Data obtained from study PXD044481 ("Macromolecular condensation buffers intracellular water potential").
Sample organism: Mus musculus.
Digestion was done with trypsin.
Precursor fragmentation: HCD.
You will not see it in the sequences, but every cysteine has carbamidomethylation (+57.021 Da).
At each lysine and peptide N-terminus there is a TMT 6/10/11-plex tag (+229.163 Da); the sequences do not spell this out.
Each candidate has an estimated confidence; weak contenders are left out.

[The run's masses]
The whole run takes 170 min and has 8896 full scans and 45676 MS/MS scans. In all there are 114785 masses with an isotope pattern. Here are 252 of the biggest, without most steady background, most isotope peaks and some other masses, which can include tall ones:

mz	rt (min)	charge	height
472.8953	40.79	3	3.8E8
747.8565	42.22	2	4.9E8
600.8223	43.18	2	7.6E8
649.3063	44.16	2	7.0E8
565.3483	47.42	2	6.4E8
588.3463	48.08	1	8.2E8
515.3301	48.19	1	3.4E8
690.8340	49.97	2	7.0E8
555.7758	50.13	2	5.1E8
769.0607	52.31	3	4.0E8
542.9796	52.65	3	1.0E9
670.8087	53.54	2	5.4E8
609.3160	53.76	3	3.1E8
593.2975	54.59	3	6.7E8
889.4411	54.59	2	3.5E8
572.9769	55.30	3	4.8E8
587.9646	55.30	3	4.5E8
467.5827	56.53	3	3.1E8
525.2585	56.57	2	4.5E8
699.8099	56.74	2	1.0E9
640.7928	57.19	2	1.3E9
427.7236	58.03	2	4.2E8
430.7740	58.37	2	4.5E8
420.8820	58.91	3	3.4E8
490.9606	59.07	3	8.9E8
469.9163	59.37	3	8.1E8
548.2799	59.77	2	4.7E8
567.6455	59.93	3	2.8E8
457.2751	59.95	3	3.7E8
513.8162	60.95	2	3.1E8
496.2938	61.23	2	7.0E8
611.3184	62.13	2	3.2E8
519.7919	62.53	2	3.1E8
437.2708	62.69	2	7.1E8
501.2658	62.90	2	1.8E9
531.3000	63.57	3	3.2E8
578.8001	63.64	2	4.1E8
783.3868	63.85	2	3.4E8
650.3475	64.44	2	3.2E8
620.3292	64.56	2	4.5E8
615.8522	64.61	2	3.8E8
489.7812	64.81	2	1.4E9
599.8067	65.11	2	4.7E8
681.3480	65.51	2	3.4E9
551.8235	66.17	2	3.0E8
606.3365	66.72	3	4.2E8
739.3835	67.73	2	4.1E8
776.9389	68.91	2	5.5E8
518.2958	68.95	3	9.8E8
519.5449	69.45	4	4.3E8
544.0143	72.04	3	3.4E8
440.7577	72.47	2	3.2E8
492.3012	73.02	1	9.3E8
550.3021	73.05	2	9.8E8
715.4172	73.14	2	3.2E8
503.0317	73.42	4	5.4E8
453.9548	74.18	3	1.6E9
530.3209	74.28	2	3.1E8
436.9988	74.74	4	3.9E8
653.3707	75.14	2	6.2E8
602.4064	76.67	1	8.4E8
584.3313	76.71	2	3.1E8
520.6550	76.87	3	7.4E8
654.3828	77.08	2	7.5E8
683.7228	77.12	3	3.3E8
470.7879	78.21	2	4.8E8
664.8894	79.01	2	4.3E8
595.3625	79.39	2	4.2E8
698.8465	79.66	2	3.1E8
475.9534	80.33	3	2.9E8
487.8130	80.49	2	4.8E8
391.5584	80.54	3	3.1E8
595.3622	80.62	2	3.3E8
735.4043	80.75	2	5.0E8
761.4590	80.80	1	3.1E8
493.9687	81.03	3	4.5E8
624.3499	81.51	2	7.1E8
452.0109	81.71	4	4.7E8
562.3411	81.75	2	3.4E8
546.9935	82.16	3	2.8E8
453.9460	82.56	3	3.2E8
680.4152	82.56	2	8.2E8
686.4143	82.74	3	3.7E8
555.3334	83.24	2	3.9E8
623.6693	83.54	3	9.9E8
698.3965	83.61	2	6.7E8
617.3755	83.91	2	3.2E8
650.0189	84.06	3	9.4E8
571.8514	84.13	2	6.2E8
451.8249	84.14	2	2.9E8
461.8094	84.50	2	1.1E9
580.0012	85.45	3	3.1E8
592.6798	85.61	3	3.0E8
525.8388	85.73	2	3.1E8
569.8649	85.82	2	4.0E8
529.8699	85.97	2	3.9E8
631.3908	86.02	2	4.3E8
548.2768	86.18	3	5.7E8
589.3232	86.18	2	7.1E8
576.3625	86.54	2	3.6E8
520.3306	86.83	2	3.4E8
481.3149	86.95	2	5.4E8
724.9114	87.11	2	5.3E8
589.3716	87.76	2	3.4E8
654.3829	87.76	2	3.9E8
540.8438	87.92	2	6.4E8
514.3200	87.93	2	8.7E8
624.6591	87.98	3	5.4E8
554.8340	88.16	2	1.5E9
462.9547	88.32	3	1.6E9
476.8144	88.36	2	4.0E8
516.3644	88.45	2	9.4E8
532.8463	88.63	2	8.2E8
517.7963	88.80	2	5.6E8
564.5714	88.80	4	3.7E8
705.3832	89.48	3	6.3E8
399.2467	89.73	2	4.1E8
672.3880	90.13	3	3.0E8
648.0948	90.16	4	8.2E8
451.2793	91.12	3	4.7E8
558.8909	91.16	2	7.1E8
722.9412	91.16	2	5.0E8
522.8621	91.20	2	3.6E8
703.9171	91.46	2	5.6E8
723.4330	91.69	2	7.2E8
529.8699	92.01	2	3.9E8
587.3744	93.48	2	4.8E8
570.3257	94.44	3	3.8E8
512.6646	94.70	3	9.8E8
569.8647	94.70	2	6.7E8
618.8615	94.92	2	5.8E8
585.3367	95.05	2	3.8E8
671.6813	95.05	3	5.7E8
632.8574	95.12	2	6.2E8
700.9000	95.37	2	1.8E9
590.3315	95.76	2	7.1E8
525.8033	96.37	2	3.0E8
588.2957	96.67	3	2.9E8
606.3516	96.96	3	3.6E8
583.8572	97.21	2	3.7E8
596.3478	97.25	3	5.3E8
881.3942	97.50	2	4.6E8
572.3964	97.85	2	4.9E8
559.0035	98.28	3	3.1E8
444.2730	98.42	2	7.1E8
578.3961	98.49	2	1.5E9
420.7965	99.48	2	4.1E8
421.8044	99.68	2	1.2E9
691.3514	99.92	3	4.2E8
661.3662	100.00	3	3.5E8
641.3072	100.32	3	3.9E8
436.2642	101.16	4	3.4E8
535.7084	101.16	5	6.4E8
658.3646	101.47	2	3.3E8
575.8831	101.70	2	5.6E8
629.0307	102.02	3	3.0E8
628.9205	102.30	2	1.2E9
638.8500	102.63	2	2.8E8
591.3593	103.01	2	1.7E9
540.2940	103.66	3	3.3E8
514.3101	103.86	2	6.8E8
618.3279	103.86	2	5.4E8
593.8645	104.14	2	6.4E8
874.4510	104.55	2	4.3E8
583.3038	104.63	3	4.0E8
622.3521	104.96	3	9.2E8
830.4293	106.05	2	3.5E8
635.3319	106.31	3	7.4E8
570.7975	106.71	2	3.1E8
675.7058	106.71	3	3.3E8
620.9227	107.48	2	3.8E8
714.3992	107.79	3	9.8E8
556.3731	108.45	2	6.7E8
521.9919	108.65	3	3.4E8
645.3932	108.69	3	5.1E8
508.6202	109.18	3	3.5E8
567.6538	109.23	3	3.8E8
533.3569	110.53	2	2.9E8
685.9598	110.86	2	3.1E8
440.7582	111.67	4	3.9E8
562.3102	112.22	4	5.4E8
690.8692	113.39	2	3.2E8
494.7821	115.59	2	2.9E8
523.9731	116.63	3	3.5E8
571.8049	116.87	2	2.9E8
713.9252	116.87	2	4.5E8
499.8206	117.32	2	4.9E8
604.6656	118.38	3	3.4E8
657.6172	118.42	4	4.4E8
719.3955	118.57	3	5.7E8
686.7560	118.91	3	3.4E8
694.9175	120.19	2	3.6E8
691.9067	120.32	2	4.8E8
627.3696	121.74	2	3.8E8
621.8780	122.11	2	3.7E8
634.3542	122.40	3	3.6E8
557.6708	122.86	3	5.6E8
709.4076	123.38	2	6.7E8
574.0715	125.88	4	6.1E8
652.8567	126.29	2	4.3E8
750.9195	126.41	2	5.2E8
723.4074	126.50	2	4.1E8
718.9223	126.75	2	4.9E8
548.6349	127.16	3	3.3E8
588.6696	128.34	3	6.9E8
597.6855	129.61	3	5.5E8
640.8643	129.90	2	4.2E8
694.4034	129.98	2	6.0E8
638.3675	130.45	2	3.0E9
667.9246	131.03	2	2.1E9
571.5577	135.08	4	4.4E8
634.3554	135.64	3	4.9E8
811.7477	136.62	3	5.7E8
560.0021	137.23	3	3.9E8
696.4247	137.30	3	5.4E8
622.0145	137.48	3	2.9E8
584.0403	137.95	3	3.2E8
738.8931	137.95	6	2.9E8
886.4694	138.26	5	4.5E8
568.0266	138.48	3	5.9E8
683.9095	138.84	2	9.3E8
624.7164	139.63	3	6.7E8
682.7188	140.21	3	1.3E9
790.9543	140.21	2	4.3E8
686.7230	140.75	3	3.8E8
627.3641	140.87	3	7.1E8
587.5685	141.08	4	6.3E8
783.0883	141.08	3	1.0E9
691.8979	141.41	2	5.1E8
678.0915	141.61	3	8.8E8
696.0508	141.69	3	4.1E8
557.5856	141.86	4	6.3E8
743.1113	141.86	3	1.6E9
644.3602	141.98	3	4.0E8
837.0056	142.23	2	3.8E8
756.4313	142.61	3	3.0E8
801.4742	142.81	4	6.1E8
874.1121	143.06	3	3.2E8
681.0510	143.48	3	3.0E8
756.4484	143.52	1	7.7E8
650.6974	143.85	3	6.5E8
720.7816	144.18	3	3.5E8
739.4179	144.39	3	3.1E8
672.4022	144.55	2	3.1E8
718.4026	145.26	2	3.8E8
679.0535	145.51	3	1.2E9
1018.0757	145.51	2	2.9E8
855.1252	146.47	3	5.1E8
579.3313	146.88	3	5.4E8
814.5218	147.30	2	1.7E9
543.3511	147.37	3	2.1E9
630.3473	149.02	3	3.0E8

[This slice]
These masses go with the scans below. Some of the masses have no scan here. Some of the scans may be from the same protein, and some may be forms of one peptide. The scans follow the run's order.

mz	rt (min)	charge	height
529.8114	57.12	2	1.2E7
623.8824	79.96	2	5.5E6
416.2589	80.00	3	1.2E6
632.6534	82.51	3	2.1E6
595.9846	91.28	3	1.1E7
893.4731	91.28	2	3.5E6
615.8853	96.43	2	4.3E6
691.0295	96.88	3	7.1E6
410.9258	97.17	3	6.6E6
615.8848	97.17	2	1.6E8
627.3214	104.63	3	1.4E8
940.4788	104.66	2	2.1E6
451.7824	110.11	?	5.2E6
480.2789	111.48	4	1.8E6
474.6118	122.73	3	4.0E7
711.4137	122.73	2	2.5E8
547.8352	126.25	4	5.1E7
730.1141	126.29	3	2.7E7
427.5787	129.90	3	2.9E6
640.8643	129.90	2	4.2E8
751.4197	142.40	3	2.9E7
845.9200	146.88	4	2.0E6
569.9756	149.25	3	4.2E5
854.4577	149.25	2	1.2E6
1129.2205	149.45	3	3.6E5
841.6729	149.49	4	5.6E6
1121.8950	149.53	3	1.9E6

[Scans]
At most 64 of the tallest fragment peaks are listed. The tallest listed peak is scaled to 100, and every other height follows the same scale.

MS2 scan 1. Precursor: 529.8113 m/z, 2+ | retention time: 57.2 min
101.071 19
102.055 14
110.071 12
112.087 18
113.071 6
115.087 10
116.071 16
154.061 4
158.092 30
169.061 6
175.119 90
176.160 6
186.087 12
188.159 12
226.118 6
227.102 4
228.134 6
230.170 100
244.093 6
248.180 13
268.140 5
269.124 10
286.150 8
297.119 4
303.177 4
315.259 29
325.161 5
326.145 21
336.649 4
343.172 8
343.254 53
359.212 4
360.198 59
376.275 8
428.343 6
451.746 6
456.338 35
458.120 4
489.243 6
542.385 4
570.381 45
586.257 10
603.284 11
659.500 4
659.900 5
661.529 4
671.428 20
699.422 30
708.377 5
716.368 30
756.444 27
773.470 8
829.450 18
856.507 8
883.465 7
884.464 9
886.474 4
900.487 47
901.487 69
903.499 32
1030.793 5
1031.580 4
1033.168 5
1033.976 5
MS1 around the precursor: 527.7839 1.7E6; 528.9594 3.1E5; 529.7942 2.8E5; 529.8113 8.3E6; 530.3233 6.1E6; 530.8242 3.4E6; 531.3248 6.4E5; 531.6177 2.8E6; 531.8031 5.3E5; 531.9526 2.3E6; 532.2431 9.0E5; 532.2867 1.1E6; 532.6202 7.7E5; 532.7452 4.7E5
Candidate: LLNEGQR (0.99)
Assignments: 101.071 Imm-Q | 102.055 Imm-E | 112.087 Imm-R-17 | 158.092 y1-17 | 175.119 y1 | 186.087 internal GQ | 228.134 internal LN | 230.170 cleaved tag | 244.093 internal NE | 286.150 y2-17 | 303.177 y2 | 315.259 a1 | 343.172 y3-17 | 343.254 b1 | 360.198 y3 | 428.343 a2 | 456.338 b2 | 489.243 y4 | 542.385 a3 | 570.381 b3 | 586.257 y5-17 | 603.284 y5 | 671.428 a4 | 699.422 b4 | 716.368 y6 | 756.444 b5

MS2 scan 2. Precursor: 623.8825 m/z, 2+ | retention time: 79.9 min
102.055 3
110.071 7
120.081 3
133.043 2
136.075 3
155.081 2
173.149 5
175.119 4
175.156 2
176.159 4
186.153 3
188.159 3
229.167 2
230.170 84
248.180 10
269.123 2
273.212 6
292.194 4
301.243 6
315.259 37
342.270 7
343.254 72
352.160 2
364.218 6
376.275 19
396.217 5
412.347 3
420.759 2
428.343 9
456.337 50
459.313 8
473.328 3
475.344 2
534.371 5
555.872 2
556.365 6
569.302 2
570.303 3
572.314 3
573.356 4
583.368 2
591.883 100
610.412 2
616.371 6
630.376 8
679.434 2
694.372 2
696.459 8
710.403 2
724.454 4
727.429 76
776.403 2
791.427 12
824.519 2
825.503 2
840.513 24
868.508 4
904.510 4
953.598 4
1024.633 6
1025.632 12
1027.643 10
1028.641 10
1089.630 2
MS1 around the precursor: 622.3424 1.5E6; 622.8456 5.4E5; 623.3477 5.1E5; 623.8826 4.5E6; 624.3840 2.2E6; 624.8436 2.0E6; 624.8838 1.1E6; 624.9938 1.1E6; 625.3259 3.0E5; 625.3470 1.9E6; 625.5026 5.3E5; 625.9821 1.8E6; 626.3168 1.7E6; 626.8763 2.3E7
Candidate: ILPGNM(+15.99)K (0.99)
Assignments: 230.170 cleaved tag | 269.123 internal PGN | 315.259 a1 | 343.254 b1 | 364.218 y5-64(2+) | 376.275 y1 | 396.217 y5(2+) | 428.343 a2 | 456.337 b2 | 459.313 y2-64 | 573.356 y3-64 | 591.883 p-64(2+) | 610.412 b4 | 630.376 y4-64 | 694.372 y4 | 696.459 a5 | 724.454 b5 | 727.429 y5-64 | 791.427 y5 | 840.513 y6-64 | 904.510 y6

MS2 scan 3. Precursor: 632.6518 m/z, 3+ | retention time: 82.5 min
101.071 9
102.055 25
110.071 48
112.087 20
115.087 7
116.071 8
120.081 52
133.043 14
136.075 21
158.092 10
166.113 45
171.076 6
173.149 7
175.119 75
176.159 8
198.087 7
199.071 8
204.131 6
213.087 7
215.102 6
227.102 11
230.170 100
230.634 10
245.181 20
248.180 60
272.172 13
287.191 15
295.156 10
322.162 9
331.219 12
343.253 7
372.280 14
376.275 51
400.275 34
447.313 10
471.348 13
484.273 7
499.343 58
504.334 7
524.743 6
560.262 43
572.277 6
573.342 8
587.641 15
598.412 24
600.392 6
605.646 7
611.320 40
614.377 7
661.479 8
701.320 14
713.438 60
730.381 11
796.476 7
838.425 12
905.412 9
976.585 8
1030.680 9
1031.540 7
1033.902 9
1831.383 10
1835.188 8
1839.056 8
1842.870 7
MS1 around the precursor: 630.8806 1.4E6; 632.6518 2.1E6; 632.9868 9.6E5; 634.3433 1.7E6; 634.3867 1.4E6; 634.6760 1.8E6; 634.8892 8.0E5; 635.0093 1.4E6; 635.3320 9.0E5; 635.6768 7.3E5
Candidate: GLVVDM(+15.99)NGFEEERR (0.99)
Assignments: 102.055 Imm-E | 112.087 Imm-R-17 | 120.081 Imm-F | 158.092 y1-17 | 166.113 y2(2+) | 175.119 y1 | 230.170 cleaved tag | 230.634 y3(2+) | 287.191 b1 | 295.156 y4(2+) | 331.219 y2 | 372.280 a2 | 400.275 b2 | 471.348 a3 | 499.343 b3 | 572.277 y4-17 | 598.412 b4 | 611.320 p-64(3+) | 701.320 y5-17 | 713.438 b5 | 796.476 b6-64 | 905.412 y7-17 | 1031.540 b8

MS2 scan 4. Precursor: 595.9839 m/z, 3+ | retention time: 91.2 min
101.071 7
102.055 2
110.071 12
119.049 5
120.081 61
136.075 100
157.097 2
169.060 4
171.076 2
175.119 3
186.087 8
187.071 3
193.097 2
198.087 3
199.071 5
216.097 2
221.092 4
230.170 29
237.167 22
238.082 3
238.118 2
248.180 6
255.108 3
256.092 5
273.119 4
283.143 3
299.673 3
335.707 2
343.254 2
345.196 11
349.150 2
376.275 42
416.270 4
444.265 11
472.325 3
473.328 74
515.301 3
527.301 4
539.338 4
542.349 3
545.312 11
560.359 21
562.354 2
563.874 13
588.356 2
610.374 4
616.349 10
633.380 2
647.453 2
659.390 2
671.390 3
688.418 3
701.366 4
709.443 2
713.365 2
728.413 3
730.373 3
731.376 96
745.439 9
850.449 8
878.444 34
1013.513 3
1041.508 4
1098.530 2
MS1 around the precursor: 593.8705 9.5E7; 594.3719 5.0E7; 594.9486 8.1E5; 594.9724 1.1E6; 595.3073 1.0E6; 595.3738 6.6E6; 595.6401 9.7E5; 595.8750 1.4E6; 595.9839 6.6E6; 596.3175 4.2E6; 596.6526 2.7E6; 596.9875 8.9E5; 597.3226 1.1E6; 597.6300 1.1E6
Candidate: DVTADFYGQSPK (0.99)
Assignments: 101.071 Imm-Q | 120.081 Imm-F | 136.075 Imm-Y | 186.087 internal GQ | 187.071 internal AD | 193.097 internal YG-28 | 198.087 internal QS-18 | 216.097 internal QS | 221.092 internal YG | 230.170 cleaved tag | 237.167 y2(2+) | 255.108 internal GQS-18 | 273.119 internal GQS | 335.707 y4-18(2+) | 345.196 b1 | 349.150 internal YGQ | 376.275 y1 | 416.270 a2 | 444.265 b2 | 473.328 y2 | 527.301 b3-18 | 542.349 y3-18 | 545.312 b3 | 560.359 y3 | 588.356 a4 | 616.349 b4 | 671.390 y4-17 | 688.418 y4 | 713.365 b5-18 | 728.413 y5-17 | 731.376 b5 | 745.439 y5 | 850.449 a6 | 878.444 b6 | 1013.513 a7 | 1041.508 b7 | 1098.530 b8

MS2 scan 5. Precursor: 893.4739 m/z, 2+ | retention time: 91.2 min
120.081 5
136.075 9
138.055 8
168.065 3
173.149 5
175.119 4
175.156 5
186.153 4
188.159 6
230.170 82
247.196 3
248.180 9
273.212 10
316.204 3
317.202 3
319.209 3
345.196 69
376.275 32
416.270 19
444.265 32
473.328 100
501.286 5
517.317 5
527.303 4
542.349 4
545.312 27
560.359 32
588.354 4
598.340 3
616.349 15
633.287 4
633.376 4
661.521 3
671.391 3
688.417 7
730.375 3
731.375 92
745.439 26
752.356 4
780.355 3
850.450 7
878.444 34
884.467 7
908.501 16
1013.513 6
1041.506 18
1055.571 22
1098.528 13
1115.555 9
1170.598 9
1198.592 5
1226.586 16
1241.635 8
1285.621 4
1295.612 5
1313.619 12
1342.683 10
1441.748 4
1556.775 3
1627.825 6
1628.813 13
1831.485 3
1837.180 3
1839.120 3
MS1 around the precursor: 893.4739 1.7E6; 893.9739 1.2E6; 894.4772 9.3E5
The same neutral mass as scan 4, at another charge and at about the same time. Recurring here: scan 4's b6, b7, b8, y1, y2, y3, y4 and y5.
Candidate: DVTADFYGQSPK (0.99)
Assignments: 120.081 Imm-F | 136.075 Imm-Y | 230.170 cleaved tag | 317.202 a1 | 345.196 b1 | 376.275 y1 | 416.270 a2 | 444.265 b2 | 473.328 y2 | 517.317 a3 | 527.303 b3-18 | 542.349 y3-18 | 545.312 b3 | 560.359 y3 | 588.354 a4 | 598.340 b4-18 | 616.349 b4 | 671.391 y4-17 | 688.417 y4 | 731.375 b5 | 745.439 y5 | 850.450 a6 | 878.444 b6 | 884.467 p-18(2+) | 908.501 y6 | 1013.513 a7 | 1041.506 b7 | 1055.571 y7 | 1098.528 b8 | 1170.598 y8 | 1198.592 a9 | 1226.586 b9 | 1241.635 y9 | 1285.621 a10 | 1295.612 b10-18 | 1313.619 b10 | 1342.683 y10 | 1441.748 y11

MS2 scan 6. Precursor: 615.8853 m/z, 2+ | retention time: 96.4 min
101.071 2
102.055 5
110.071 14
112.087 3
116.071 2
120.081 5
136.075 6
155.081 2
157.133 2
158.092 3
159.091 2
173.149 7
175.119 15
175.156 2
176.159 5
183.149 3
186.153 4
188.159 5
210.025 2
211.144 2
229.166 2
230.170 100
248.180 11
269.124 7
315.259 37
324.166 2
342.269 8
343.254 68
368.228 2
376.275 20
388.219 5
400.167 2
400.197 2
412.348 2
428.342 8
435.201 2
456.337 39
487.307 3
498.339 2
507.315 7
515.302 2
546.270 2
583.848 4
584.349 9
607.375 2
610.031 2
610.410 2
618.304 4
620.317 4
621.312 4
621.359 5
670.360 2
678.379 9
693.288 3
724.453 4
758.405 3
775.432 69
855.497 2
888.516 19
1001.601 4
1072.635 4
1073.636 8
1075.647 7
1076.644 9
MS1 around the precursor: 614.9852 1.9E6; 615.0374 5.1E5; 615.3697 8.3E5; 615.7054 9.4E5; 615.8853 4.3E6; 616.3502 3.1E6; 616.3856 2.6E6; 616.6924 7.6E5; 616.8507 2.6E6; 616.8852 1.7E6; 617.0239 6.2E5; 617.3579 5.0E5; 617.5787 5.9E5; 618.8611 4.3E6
Relative to scan 2, this peptide measures about 15.99 Da lighter. Recurring here: scan 2's b1, b2, b4, b5 and y1. Moved by the same mass, divided by the ion's charge: that scan's y4 to 678.379, y5 to 775.432, y5(2+) to 388.219, y6 to 888.516.
Candidate: ILPGNMK (0.99)
Assignments: 155.081 internal PG | 183.149 internal LP-28 | 211.144 internal LP | 230.170 cleaved tag | 269.124 internal PGN | 315.259 a1 | 343.254 b1 | 376.275 y1 | 388.219 y5(2+) | 400.167 internal PGNM | 428.342 a2 | 456.337 b2 | 507.315 y2 | 607.375 p-17(2+) | 610.410 b4 | 621.359 y3 | 678.379 y4 | 724.453 b5 | 758.405 y5-17 | 775.432 y5 | 855.497 b6 | 888.516 y6

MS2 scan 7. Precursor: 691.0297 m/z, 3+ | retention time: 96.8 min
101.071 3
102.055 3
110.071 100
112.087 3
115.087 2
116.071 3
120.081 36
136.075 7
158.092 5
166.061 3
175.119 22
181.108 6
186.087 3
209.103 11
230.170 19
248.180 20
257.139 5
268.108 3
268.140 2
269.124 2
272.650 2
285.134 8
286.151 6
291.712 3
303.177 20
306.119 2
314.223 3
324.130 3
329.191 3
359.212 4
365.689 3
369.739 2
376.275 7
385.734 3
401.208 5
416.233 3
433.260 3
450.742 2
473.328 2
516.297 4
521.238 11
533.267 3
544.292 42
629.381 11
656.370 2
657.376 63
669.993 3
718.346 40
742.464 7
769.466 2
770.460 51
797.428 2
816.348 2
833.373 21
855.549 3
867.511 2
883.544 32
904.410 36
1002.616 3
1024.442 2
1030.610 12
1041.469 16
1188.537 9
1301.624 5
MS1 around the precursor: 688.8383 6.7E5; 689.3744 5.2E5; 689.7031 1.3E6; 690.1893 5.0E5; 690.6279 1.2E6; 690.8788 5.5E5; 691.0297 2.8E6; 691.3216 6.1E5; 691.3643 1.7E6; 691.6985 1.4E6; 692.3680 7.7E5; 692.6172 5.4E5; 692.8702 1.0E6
Candidate: EGQLILFHADGQTEQR (0.99)
Assignments: 101.071 Imm-Q | 102.055 Imm-E | 110.071 Imm-H | 112.087 Imm-R-17 | 120.081 Imm-F | 158.092 y1-17 | 175.119 y1 | 181.108 internal HA-28 | 186.087 internal GQ | 209.103 internal HA | 230.170 cleaved tag | 257.139 internal FH-28 | 285.134 internal FH | 286.151 y2-17 | 303.177 y2 | 324.130 internal HAD | 359.212 b1 | 416.233 b2 | 516.297 a3 | 521.238 y9(2+) | 533.267 y4 | 544.292 b3 | 629.381 a4 | 657.376 b4 | 718.346 y6 | 742.464 a5 | 770.460 b5 | 816.348 y7-17 | 833.373 y7 | 855.549 a6 | 883.544 b6 | 904.410 y8 | 1002.616 a7 | 1024.442 y9-17 | 1030.610 b7 | 1041.469 y9 | 1188.537 y10 | 1301.624 y11

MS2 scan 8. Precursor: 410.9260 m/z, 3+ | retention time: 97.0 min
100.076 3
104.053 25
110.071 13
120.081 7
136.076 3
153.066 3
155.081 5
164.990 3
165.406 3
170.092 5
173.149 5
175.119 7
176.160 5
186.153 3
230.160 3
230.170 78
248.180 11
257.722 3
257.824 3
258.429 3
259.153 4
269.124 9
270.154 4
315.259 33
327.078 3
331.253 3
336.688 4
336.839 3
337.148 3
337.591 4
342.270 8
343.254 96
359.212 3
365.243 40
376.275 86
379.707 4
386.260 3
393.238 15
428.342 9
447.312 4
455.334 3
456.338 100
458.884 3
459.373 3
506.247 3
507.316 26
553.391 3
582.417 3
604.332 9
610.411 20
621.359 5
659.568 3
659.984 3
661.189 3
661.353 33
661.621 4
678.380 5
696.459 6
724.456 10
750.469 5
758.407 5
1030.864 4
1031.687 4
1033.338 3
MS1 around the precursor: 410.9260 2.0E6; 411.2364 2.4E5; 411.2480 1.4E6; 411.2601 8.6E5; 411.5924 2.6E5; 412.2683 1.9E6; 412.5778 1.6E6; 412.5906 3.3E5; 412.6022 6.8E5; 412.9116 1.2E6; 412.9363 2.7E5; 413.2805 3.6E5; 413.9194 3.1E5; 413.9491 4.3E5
Same neutral mass as scan 6, in a different charge state. Recurring here: scan 6's b1, b2, b4, b5, y1, y2, y3 and y4.
Candidate: ILPGNMK (0.99)
Assignments: 104.053 Imm-M | 155.081 internal PG | 230.170 cleaved tag | 269.124 internal PGN | 315.259 a1 | 343.254 b1 | 376.275 y1 | 379.707 y5-17(2+) | 428.342 a2 | 456.338 b2 | 507.316 y2 | 553.391 b3 | 582.417 a4 | 604.332 y3-17 | 610.411 b4 | 621.359 y3 | 661.353 y4-17 | 678.380 y4 | 696.459 a5 | 724.456 b5 | 758.407 y5-17

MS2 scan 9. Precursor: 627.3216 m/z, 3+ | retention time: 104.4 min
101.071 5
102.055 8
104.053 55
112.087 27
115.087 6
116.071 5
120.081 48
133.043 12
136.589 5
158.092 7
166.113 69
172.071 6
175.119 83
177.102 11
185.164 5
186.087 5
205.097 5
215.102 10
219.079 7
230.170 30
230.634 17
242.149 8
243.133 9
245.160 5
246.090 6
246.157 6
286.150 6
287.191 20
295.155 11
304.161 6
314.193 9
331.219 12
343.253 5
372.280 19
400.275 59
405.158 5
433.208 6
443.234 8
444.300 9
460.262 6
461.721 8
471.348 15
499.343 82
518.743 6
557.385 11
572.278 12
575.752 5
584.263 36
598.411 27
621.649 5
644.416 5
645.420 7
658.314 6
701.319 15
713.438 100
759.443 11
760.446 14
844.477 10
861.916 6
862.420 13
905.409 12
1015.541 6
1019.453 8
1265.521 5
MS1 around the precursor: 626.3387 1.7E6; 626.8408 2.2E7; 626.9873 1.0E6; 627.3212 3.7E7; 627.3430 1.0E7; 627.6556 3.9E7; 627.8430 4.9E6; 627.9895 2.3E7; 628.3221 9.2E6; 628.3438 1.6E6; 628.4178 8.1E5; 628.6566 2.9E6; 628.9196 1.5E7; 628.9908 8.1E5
Against scan 3, the neutral mass is about 15.99 Da lighter. Recurring here: that scan's b3, b4, b5, y1, y2, y2(2+), y3(2+) and y4(2+). Shifted by that mass: scan 3's b8 to 1015.541.
Candidate: GLVVDMNGFEEERR (0.99)
Assignments: 102.055 Imm-E | 104.053 Imm-M | 112.087 Imm-R-17 | 120.081 Imm-F | 158.092 y1-17 | 166.113 y2(2+) | 172.071 internal NG | 175.119 y1 | 177.102 internal GF-28 | 205.097 internal GF | 215.102 internal VD | 230.170 cleaved tag | 230.634 y3(2+) | 246.090 internal MN | 286.150 y4-18(2+) | 287.191 b1 | 295.155 y4(2+) | 314.193 y2-17 | 331.219 y2 | 372.280 a2 | 400.275 b2 | 433.208 y6(2+) | 443.234 y3-17 | 460.262 y3 | 461.721 y7(2+) | 471.348 a3 | 499.343 b3 | 518.743 y8(2+) | 572.278 y4-17 | 575.752 y9-17(2+) | 584.263 y9(2+) | 598.411 b4 | 621.649 p-17(3+) | 701.319 y5-17 | 713.438 b5 | 844.477 b6 | 905.409 y7-17 | 1015.541 b8 | 1019.453 y8-17 | 1265.521 y10-17

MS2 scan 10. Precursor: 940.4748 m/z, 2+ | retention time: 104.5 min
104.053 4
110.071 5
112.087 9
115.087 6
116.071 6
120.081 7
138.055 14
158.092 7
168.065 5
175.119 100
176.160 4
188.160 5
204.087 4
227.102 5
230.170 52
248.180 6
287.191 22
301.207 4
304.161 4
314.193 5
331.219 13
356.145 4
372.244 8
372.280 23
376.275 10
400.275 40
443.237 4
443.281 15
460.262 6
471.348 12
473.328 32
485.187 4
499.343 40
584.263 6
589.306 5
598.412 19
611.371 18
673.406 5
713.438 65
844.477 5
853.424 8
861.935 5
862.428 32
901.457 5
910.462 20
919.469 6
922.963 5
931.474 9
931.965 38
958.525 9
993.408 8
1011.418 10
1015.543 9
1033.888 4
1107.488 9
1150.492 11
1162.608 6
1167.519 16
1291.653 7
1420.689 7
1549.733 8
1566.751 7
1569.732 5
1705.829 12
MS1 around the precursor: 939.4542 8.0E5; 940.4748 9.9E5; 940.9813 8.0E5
The same neutral mass as scan 9, in a different charge state and at about the same time. The peaks in common include that scan's b4, b5, b6, b8, y1, y2, y3 and y9(2+).
Candidate: GLVVDMNGFEEERR (0.99)
Assignments: 104.053 Imm-M | 112.087 Imm-R-17 | 120.081 Imm-F | 158.092 y1-17 | 175.119 y1 | 230.170 cleaved tag | 287.191 b1 | 314.193 y2-17 | 331.219 y2 | 372.280 a2 | 400.275 b2 | 443.237 y3-17 | 460.262 y3 | 471.348 a3 | 499.343 b3 | 584.263 y9(2+) | 589.306 y4 | 598.412 b4 | 713.438 b5 | 844.477 b6 | 853.424 b13(2+) | 931.474 p-18(2+) | 931.965 p-17(2+) | 958.525 b7 | 1015.543 b8 | 1150.492 y9-17 | 1162.608 b9 | 1167.519 y9 | 1291.653 b10 | 1420.689 b11 | 1549.733 b12 | 1705.829 b13

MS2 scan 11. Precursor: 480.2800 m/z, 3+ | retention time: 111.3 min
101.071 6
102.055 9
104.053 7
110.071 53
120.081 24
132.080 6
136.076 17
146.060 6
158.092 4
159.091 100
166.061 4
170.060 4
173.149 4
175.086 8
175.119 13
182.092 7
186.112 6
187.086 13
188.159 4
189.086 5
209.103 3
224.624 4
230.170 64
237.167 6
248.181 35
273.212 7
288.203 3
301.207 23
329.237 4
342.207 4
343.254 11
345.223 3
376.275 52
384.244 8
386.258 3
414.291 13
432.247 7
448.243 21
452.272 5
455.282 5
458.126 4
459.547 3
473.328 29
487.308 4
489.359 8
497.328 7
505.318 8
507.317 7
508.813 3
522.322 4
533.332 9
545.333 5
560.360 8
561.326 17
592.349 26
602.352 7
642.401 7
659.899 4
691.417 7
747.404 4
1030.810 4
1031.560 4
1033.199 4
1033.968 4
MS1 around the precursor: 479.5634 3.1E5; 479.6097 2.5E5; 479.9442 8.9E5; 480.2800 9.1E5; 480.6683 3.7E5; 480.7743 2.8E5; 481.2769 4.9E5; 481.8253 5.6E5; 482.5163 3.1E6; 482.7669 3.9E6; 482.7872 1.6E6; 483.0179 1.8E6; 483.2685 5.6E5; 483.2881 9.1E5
Candidate: AM(+15.99)LWVSEK with an M+1 precursor (0.99)
Assignments: 102.055 Imm-E | 104.053 Imm-M | 159.091 Imm-W | 230.170 cleaved tag | 273.212 a1 | 301.207 b1 | 376.275 y1 | 384.244 b2-64 | 448.243 b2 | 487.308 y2-18 | 497.328 b3-64 | 505.318 y2 | 533.332 a3 | 561.326 b3 | 592.349 y3 | 691.417 y4 | 747.404 b4

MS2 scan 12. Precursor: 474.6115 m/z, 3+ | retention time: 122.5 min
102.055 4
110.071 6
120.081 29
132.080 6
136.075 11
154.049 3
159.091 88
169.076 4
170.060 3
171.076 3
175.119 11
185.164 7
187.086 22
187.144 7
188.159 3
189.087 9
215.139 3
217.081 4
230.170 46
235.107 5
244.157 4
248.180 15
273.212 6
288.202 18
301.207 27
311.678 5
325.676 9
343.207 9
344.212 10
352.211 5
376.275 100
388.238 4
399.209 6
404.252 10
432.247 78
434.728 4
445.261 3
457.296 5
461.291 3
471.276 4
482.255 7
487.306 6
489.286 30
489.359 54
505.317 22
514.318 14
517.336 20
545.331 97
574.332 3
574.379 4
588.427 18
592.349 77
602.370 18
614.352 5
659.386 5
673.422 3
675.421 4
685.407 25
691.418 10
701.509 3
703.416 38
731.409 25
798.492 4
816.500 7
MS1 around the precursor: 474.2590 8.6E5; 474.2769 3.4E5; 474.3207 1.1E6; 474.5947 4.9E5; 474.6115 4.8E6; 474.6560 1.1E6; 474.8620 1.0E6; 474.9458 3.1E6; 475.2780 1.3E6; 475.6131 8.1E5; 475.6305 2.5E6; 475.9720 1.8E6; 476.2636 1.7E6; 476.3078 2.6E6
Candidate: AMLWVSEK (0.99)
Assignments: 102.055 Imm-E | 159.091 Imm-W | 189.087 internal SE-28 | 217.081 internal SE | 230.170 cleaved tag | 244.157 y2-18(2+) | 273.212 a1 | 301.207 b1 | 376.275 y1 | 404.252 a2 | 432.247 b2 | 487.306 y2-18 | 505.317 y2 | 517.336 a3 | 545.331 b3 | 592.349 y3 | 691.418 y4 | 703.416 a4 | 731.409 b4

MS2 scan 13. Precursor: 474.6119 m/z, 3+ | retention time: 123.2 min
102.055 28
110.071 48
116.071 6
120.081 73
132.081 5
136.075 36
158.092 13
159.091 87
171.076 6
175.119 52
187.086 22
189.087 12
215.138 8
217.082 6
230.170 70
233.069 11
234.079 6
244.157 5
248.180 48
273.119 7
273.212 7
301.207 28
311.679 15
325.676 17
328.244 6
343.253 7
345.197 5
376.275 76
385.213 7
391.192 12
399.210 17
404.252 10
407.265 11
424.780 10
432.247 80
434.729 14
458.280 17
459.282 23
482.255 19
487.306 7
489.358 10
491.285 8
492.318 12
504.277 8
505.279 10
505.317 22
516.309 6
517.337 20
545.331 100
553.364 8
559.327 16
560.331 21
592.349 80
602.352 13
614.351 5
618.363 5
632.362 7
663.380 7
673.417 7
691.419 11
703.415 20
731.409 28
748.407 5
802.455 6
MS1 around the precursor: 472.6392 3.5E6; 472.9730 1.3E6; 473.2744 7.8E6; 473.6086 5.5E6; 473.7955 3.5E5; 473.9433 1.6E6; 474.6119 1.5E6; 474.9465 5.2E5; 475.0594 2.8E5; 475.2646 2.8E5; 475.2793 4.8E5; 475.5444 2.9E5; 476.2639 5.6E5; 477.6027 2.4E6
Same precursor as scan 12. Shared peaks include scan 12's b1, b2, b3, b4, y1, y2, y3 and y4.
Candidate: AMLWVSEK (0.99)
Assignments: 102.055 Imm-E | 159.091 Imm-W | 189.087 internal SE-28 | 217.082 internal SE | 230.170 cleaved tag | 244.157 y2-18(2+) | 273.212 a1 | 301.207 b1 | 376.275 y1 | 404.252 a2 | 432.247 b2 | 487.306 y2-18 | 505.317 y2 | 517.337 a3 | 545.331 b3 | 592.349 y3 | 691.419 y4 | 703.415 a4 | 731.409 b4

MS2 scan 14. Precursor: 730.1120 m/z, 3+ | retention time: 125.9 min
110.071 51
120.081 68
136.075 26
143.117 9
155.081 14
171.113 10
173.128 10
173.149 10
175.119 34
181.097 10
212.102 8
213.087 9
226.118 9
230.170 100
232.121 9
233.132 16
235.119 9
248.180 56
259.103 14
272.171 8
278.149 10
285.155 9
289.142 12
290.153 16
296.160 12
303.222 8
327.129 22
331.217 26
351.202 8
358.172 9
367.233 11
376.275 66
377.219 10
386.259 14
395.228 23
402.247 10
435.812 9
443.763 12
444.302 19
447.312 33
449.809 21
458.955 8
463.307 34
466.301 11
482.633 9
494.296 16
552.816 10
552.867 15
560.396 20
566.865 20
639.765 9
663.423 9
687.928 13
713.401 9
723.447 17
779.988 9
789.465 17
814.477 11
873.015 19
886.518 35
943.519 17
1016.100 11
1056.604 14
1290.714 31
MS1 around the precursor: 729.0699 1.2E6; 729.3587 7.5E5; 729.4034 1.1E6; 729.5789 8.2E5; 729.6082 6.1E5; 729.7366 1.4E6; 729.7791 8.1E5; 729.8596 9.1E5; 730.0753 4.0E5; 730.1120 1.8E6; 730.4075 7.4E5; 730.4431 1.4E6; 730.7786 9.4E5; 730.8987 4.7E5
Candidate: TLPKPHLEAIVENLR (0.99)
Assignments: 110.071 Imm-H | 175.119 y1 | 230.170 cleaved tag | 303.222 a1 | 331.217 b1 | 402.247 y3 | 444.302 b2 | 449.809 b4(2+) | 566.865 b6(2+) | 687.928 b8(2+) | 723.447 b9(2+) | 779.988 b10(2+) | 814.477 y7 | 873.015 y13(2+) | 943.519 y8 | 1056.604 y9 | 1290.714 y11

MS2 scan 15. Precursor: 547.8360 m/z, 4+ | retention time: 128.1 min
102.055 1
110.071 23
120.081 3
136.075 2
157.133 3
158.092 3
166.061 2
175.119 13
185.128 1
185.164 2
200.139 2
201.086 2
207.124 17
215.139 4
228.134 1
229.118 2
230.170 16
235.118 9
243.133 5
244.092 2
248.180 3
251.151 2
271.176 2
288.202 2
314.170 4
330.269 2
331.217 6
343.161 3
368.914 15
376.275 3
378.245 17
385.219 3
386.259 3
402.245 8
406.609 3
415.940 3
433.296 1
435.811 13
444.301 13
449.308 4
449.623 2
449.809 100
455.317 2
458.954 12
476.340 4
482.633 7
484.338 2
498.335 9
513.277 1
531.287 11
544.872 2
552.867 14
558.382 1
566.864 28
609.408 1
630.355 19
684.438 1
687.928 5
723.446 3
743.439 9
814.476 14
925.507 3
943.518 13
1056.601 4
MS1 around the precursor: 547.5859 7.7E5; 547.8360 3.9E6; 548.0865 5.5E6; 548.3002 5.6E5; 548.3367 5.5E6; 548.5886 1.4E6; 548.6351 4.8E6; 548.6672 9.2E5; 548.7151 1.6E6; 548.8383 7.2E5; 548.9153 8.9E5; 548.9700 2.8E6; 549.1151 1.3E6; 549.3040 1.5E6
The same neutral mass as scan 14, in a different charge state, but 2 min later. Shared peaks include scan 14's b6(2+), b8(2+), b9(2+), y1, y3, y7, y8 and y9.
Candidate: TLPKPHLEAIVENLR (0.99)
Assignments: 102.055 Imm-E | 110.071 Imm-H | 157.133 internal AI-28 | 158.092 y1-17 | 175.119 y1 | 185.128 internal AI | 200.139 internal NL-28 | 201.086 internal EA | 207.124 internal PH-28 | 215.139 internal LE-28 | 228.134 internal NL | 229.118 internal VE | 230.170 cleaved tag | 235.118 internal PH | 243.133 internal LE | 244.092 internal EN | 251.151 internal HL | 271.176 y2-17 | 288.202 y2 | 314.170 internal LEA | 331.217 b1 | 343.161 internal VEN | 378.245 b6(3+) | 385.219 y3-17 | 402.245 y3 | 415.940 b7(3+) | 444.301 b2 | 449.809 b4(2+) | 455.317 internal PK | 458.954 b8(3+) | 482.633 b9(3+) | 498.335 b5(2+) | 513.277 y4-18 | 531.287 y4 | 566.864 b6(2+) | 630.355 y5 | 687.928 b8(2+) | 723.446 b9(2+) | 743.439 y6 | 814.476 y7 | 925.507 y8-18 | 943.518 y8 | 1056.601 y9

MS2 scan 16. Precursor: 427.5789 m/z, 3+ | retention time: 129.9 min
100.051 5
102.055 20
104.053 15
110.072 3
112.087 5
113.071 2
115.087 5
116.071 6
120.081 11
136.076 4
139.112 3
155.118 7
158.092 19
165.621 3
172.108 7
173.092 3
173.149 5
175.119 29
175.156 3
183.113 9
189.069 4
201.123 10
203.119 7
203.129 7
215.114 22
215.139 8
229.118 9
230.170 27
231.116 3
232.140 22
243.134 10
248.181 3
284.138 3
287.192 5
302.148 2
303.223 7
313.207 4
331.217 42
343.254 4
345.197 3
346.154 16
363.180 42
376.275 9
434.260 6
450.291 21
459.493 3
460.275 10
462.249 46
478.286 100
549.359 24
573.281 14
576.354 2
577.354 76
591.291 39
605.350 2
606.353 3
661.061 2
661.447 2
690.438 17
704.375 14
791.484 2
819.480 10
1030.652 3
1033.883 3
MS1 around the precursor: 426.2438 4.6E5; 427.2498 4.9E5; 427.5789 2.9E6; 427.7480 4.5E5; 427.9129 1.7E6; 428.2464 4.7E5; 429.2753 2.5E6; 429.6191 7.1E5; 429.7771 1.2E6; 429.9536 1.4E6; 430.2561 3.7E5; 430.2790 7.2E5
Candidate: TFVLEVMGR (0.99)
Assignments: 102.055 Imm-E | 104.053 Imm-M | 112.087 Imm-R-17 | 120.081 Imm-F | 158.092 y1-17 | 175.119 y1 | 189.069 internal MG | 201.123 internal EV-28 | 203.119 internal VM-28 | 215.114 y2-17 | 215.139 internal LE-28 | 229.118 internal EV | 230.170 cleaved tag | 231.116 internal VM | 232.140 y2 | 243.134 internal LE | 303.223 a1 | 331.217 b1 | 346.154 y3-17 | 363.180 y3 | 450.291 a2 | 460.275 b2-18 | 462.249 y4 | 478.286 b2 | 549.359 a3 | 573.281 y5-18 | 577.354 b3 | 591.291 y5 | 690.438 b4 | 704.375 y6 | 791.484 a5 | 819.480 b5

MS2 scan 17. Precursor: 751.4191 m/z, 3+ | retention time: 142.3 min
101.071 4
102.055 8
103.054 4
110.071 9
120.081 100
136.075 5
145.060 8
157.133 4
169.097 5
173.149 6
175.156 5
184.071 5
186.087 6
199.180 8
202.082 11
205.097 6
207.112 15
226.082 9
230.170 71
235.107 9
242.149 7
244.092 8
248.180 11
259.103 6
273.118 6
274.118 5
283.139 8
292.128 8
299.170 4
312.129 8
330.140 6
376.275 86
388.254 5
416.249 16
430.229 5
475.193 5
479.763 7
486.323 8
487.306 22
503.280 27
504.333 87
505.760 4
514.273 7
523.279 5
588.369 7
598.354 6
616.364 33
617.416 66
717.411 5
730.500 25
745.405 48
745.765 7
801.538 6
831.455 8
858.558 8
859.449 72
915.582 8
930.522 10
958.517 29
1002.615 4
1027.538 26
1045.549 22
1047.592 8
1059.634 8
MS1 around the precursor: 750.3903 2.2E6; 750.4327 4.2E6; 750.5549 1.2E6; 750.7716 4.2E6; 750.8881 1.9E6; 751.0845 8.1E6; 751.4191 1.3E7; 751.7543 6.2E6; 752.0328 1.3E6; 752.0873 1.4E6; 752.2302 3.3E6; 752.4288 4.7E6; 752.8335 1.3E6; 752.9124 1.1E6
Candidate: none found

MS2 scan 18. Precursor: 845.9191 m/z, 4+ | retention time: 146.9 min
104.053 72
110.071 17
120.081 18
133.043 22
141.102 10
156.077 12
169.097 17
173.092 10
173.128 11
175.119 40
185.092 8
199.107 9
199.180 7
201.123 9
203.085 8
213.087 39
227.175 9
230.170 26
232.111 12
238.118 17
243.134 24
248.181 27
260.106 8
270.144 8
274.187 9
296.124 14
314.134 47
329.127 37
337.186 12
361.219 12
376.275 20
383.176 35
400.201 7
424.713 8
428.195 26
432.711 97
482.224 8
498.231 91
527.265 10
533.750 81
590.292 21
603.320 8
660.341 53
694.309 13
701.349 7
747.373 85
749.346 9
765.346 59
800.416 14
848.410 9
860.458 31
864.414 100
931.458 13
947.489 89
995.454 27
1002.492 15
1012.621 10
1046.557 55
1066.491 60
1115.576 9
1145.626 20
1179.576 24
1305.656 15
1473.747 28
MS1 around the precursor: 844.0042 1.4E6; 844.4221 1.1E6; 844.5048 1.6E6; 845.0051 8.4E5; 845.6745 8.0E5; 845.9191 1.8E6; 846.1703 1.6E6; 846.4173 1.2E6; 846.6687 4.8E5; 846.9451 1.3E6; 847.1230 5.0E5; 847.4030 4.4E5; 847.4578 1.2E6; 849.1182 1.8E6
Candidate: MGM(+15.99)EAVMALLEATPDTPACVVSLSGNQSVR with an M+1 precursor (0.50); or M(+15.99)GMEAVMALLEATPDTPACVVSLSGNQSVR with an M+1 precursor (0.50)
Assignments, assuming the first: 104.053 Imm-M | 133.043 Imm-C(cam) | 141.102 internal PA-28 | 169.097 internal PA | 173.092 internal AT | 173.128 internal SL-28 | 175.119 y1 | 185.092 internal PD-28 | 199.107 internal TP | 199.180 internal LL-28 | 201.123 internal SL | 203.085 internal MA | 213.087 internal PD | 227.175 internal LL | 230.170 cleaved tag | 232.111 internal CV-28 | 243.134 internal LE | 260.106 internal CV | 270.144 internal ATP | 274.187 y2 | 296.124 internal TPD-18 | 314.134 internal TPD | 329.127 internal PAC | 361.219 y3 | 428.195 internal PACV | 482.224 internal PDTPA | 527.265 internal PACVV | 603.320 y5 | 660.341 y6 | 694.309 b4 | 701.349 b5-64 | 747.373 y7 | 765.346 b5 | 800.416 b6-64 | 860.458 y8 | 864.414 b6 | 931.458 b7-64 | 947.489 y9 | 995.454 b7 | 1002.492 b8-64 | 1046.557 y10 | 1066.491 b8 | 1115.576 b9-64 | 1145.626 y11 | 1179.576 b9 | 1305.656 y12 | 1473.747 y14

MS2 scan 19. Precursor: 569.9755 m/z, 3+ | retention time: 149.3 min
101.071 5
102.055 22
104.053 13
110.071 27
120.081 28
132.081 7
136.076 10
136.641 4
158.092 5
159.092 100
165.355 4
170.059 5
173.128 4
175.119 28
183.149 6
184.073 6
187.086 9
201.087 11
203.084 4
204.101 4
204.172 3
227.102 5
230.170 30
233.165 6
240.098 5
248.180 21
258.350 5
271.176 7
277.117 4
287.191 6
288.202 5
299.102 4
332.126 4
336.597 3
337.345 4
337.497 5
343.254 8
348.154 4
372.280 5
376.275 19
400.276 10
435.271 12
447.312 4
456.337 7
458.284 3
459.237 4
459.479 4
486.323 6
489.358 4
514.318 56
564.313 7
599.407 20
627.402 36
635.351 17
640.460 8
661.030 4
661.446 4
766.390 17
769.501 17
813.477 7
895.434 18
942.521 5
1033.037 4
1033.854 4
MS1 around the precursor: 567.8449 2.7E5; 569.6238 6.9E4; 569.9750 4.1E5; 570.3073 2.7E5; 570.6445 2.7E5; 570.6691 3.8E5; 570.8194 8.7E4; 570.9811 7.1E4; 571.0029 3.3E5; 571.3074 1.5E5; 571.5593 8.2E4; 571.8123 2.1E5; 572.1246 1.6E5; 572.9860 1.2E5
Candidate: GLNLWEMAEFLR (0.99)
Assignments: 102.055 Imm-E | 104.053 Imm-M | 120.081 Imm-F | 158.092 y1-17 | 159.092 Imm-W | 175.119 y1 | 201.087 internal AE | 203.084 internal MA | 230.170 cleaved tag | 271.176 y2-17 | 277.117 internal EF | 287.191 b1 | 288.202 y2 | 332.126 internal EMA | 348.154 internal AEF | 372.280 a2 | 400.276 b2 | 435.271 y3 | 486.323 a3 | 514.318 b3 | 564.313 y4 | 599.407 a4 | 627.402 b4 | 635.351 y5 | 766.390 y6 | 813.477 b5 | 895.434 y7 | 942.521 b6

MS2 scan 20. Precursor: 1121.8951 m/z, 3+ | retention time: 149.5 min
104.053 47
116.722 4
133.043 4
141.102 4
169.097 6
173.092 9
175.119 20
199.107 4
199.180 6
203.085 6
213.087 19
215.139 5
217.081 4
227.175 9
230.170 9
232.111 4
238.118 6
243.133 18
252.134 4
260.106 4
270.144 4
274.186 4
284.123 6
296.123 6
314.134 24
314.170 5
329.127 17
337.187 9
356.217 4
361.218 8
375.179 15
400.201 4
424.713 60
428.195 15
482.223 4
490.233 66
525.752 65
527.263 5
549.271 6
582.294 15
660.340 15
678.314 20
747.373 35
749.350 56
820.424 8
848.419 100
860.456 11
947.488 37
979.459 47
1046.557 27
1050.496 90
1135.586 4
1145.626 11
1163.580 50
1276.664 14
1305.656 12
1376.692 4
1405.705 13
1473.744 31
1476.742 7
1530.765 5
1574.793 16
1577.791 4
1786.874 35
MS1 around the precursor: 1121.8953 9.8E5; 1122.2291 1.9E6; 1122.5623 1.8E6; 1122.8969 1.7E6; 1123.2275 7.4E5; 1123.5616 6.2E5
Candidate: MGMEAVMALLEATPDTPACVVSLSGNQSVR (0.99)
Assignments: 104.053 Imm-M | 133.043 Imm-C(cam) | 141.102 internal PA-28 | 169.097 internal PA | 173.092 internal AT | 175.119 y1 | 199.107 internal TP | 199.180 internal LL-28 | 203.085 internal MA | 213.087 internal PD | 215.139 internal LE-28 | 217.081 internal DT | 227.175 internal LL | 230.170 cleaved tag | 232.111 internal CV-28 | 243.133 internal LE | 252.134 internal ATP-18 | 260.106 internal CV | 270.144 internal ATP | 274.186 y2 | 296.123 internal TPD-18 | 314.134 internal TPD | 314.170 internal LEA | 329.127 internal PAC | 356.217 internal LLE | 361.218 y3 | 428.195 internal PACV | 482.223 internal PDTPA | 527.263 internal PACVV | 549.271 b3 | 660.340 y6 | 678.314 b4 | 747.373 y7 | 749.350 b5 | 820.424 a6 | 848.419 b6 | 860.456 y8 | 947.488 y9 | 979.459 b7 | 1046.557 y10 | 1050.496 b8 | 1135.586 a9 | 1145.626 y11 | 1163.580 b9 | 1276.664 b10 | 1305.656 y12 | 1376.692 y13 | 1405.705 b11 | 1473.744 y14 | 1476.742 b12 | 1574.793 y15 | 1577.791 b13 | 1786.874 y17

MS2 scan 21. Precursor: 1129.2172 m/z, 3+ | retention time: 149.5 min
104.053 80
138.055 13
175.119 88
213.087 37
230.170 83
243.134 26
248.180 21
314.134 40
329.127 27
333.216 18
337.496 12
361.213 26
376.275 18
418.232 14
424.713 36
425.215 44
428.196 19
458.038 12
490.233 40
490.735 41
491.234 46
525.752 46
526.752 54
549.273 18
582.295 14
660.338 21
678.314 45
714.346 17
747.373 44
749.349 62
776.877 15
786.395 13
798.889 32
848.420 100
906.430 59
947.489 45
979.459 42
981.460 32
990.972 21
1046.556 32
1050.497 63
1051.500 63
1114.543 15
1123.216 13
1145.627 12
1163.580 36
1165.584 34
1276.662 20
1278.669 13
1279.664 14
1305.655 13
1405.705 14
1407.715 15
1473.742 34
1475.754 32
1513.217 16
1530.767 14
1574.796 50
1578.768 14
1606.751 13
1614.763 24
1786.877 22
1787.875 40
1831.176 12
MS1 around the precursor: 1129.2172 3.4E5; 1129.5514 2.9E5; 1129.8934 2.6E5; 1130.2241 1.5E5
Candidate: unknown

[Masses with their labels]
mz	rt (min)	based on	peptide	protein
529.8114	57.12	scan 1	LLNEGQR	Dpp7
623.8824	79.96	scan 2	ILPGNM(+15.99)K	Aars1
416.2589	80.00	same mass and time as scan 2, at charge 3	ILPGNM(+15.99)K	Aars1
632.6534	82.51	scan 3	GLVVDM(+15.99)NGFEEERR	Aars1
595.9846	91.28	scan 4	DVTADFYGQSPK	Dpp7
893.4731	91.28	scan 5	DVTADFYGQSPK	Dpp7
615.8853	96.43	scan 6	ILPGNMK	Aars1
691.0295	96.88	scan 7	EGQLILFHADGQTEQR	Nagpa
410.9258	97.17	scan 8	ILPGNMK	Aars1
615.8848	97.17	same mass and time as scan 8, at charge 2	ILPGNMK	Aars1
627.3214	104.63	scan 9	GLVVDMNGFEEERR	Aars1
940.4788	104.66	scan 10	GLVVDMNGFEEERR	Aars1
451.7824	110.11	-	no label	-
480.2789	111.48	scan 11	AM(+15.99)LWVSEK with an M+1 precursor	Pfkl
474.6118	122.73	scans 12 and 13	AMLWVSEK	Pfkl
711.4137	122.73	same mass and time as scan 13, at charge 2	AMLWVSEK	Pfkl
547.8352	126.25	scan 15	TLPKPHLEAIVENLR	Pfkl
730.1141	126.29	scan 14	TLPKPHLEAIVENLR	Pfkl
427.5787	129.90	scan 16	TFVLEVMGR	Pfkl (or a close relative)
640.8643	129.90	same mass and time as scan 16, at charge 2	TFVLEVMGR	Pfkl (or a close relative)
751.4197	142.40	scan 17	no label	-
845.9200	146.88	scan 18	MGM(+15.99)EAVMALLEATPDTPACVVSLSGNQSVR with an M+1 precursor (site uncertain)	Pfkl
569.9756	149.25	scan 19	GLNLWEMAEFLR	Nagpa
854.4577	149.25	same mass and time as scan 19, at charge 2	GLNLWEMAEFLR	Nagpa
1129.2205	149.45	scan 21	no label	-
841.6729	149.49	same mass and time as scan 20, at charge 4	MGMEAVMALLEATPDTPACVVSLSGNQSVR	Pfkl
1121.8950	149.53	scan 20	MGMEAVMALLEATPDTPACVVSLSGNQSVR	Pfkl

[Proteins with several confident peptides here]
- Scans 1, 4 and 5: 2 peptides of Dipeptidyl peptidase 2 (Dpp7, Q9ET22). These scans cover residues 214-225 and 306-312 of its 506 residues.
- Scans 2, 3, 6, 8, 9 and 10: 2 peptides of Alanine--tRNA ligase, cytoplasmic (Aars1, Q8BGQ7). These scans cover residues 166-172 and 433-446 of its 968 residues.
- Scans 7 and 19: 2 peptides of N-acetylglucosamine-1-phosphodiester alpha-N-acetylglucosaminidase (Nagpa, Q8BJ48). These scans cover residues 249-276 of its 517 residues.
- Scans 11, 12, 13, 14, 15, 16, 18 and 20: 4 peptides of ATP-dependent 6-phosphofructokinase, liver type (Pfkl, P12382). These scans cover residues 202-210, 316-345, 471-485 and 682-689 of its 780 residues. 1 of the peptides could also come from a close relative.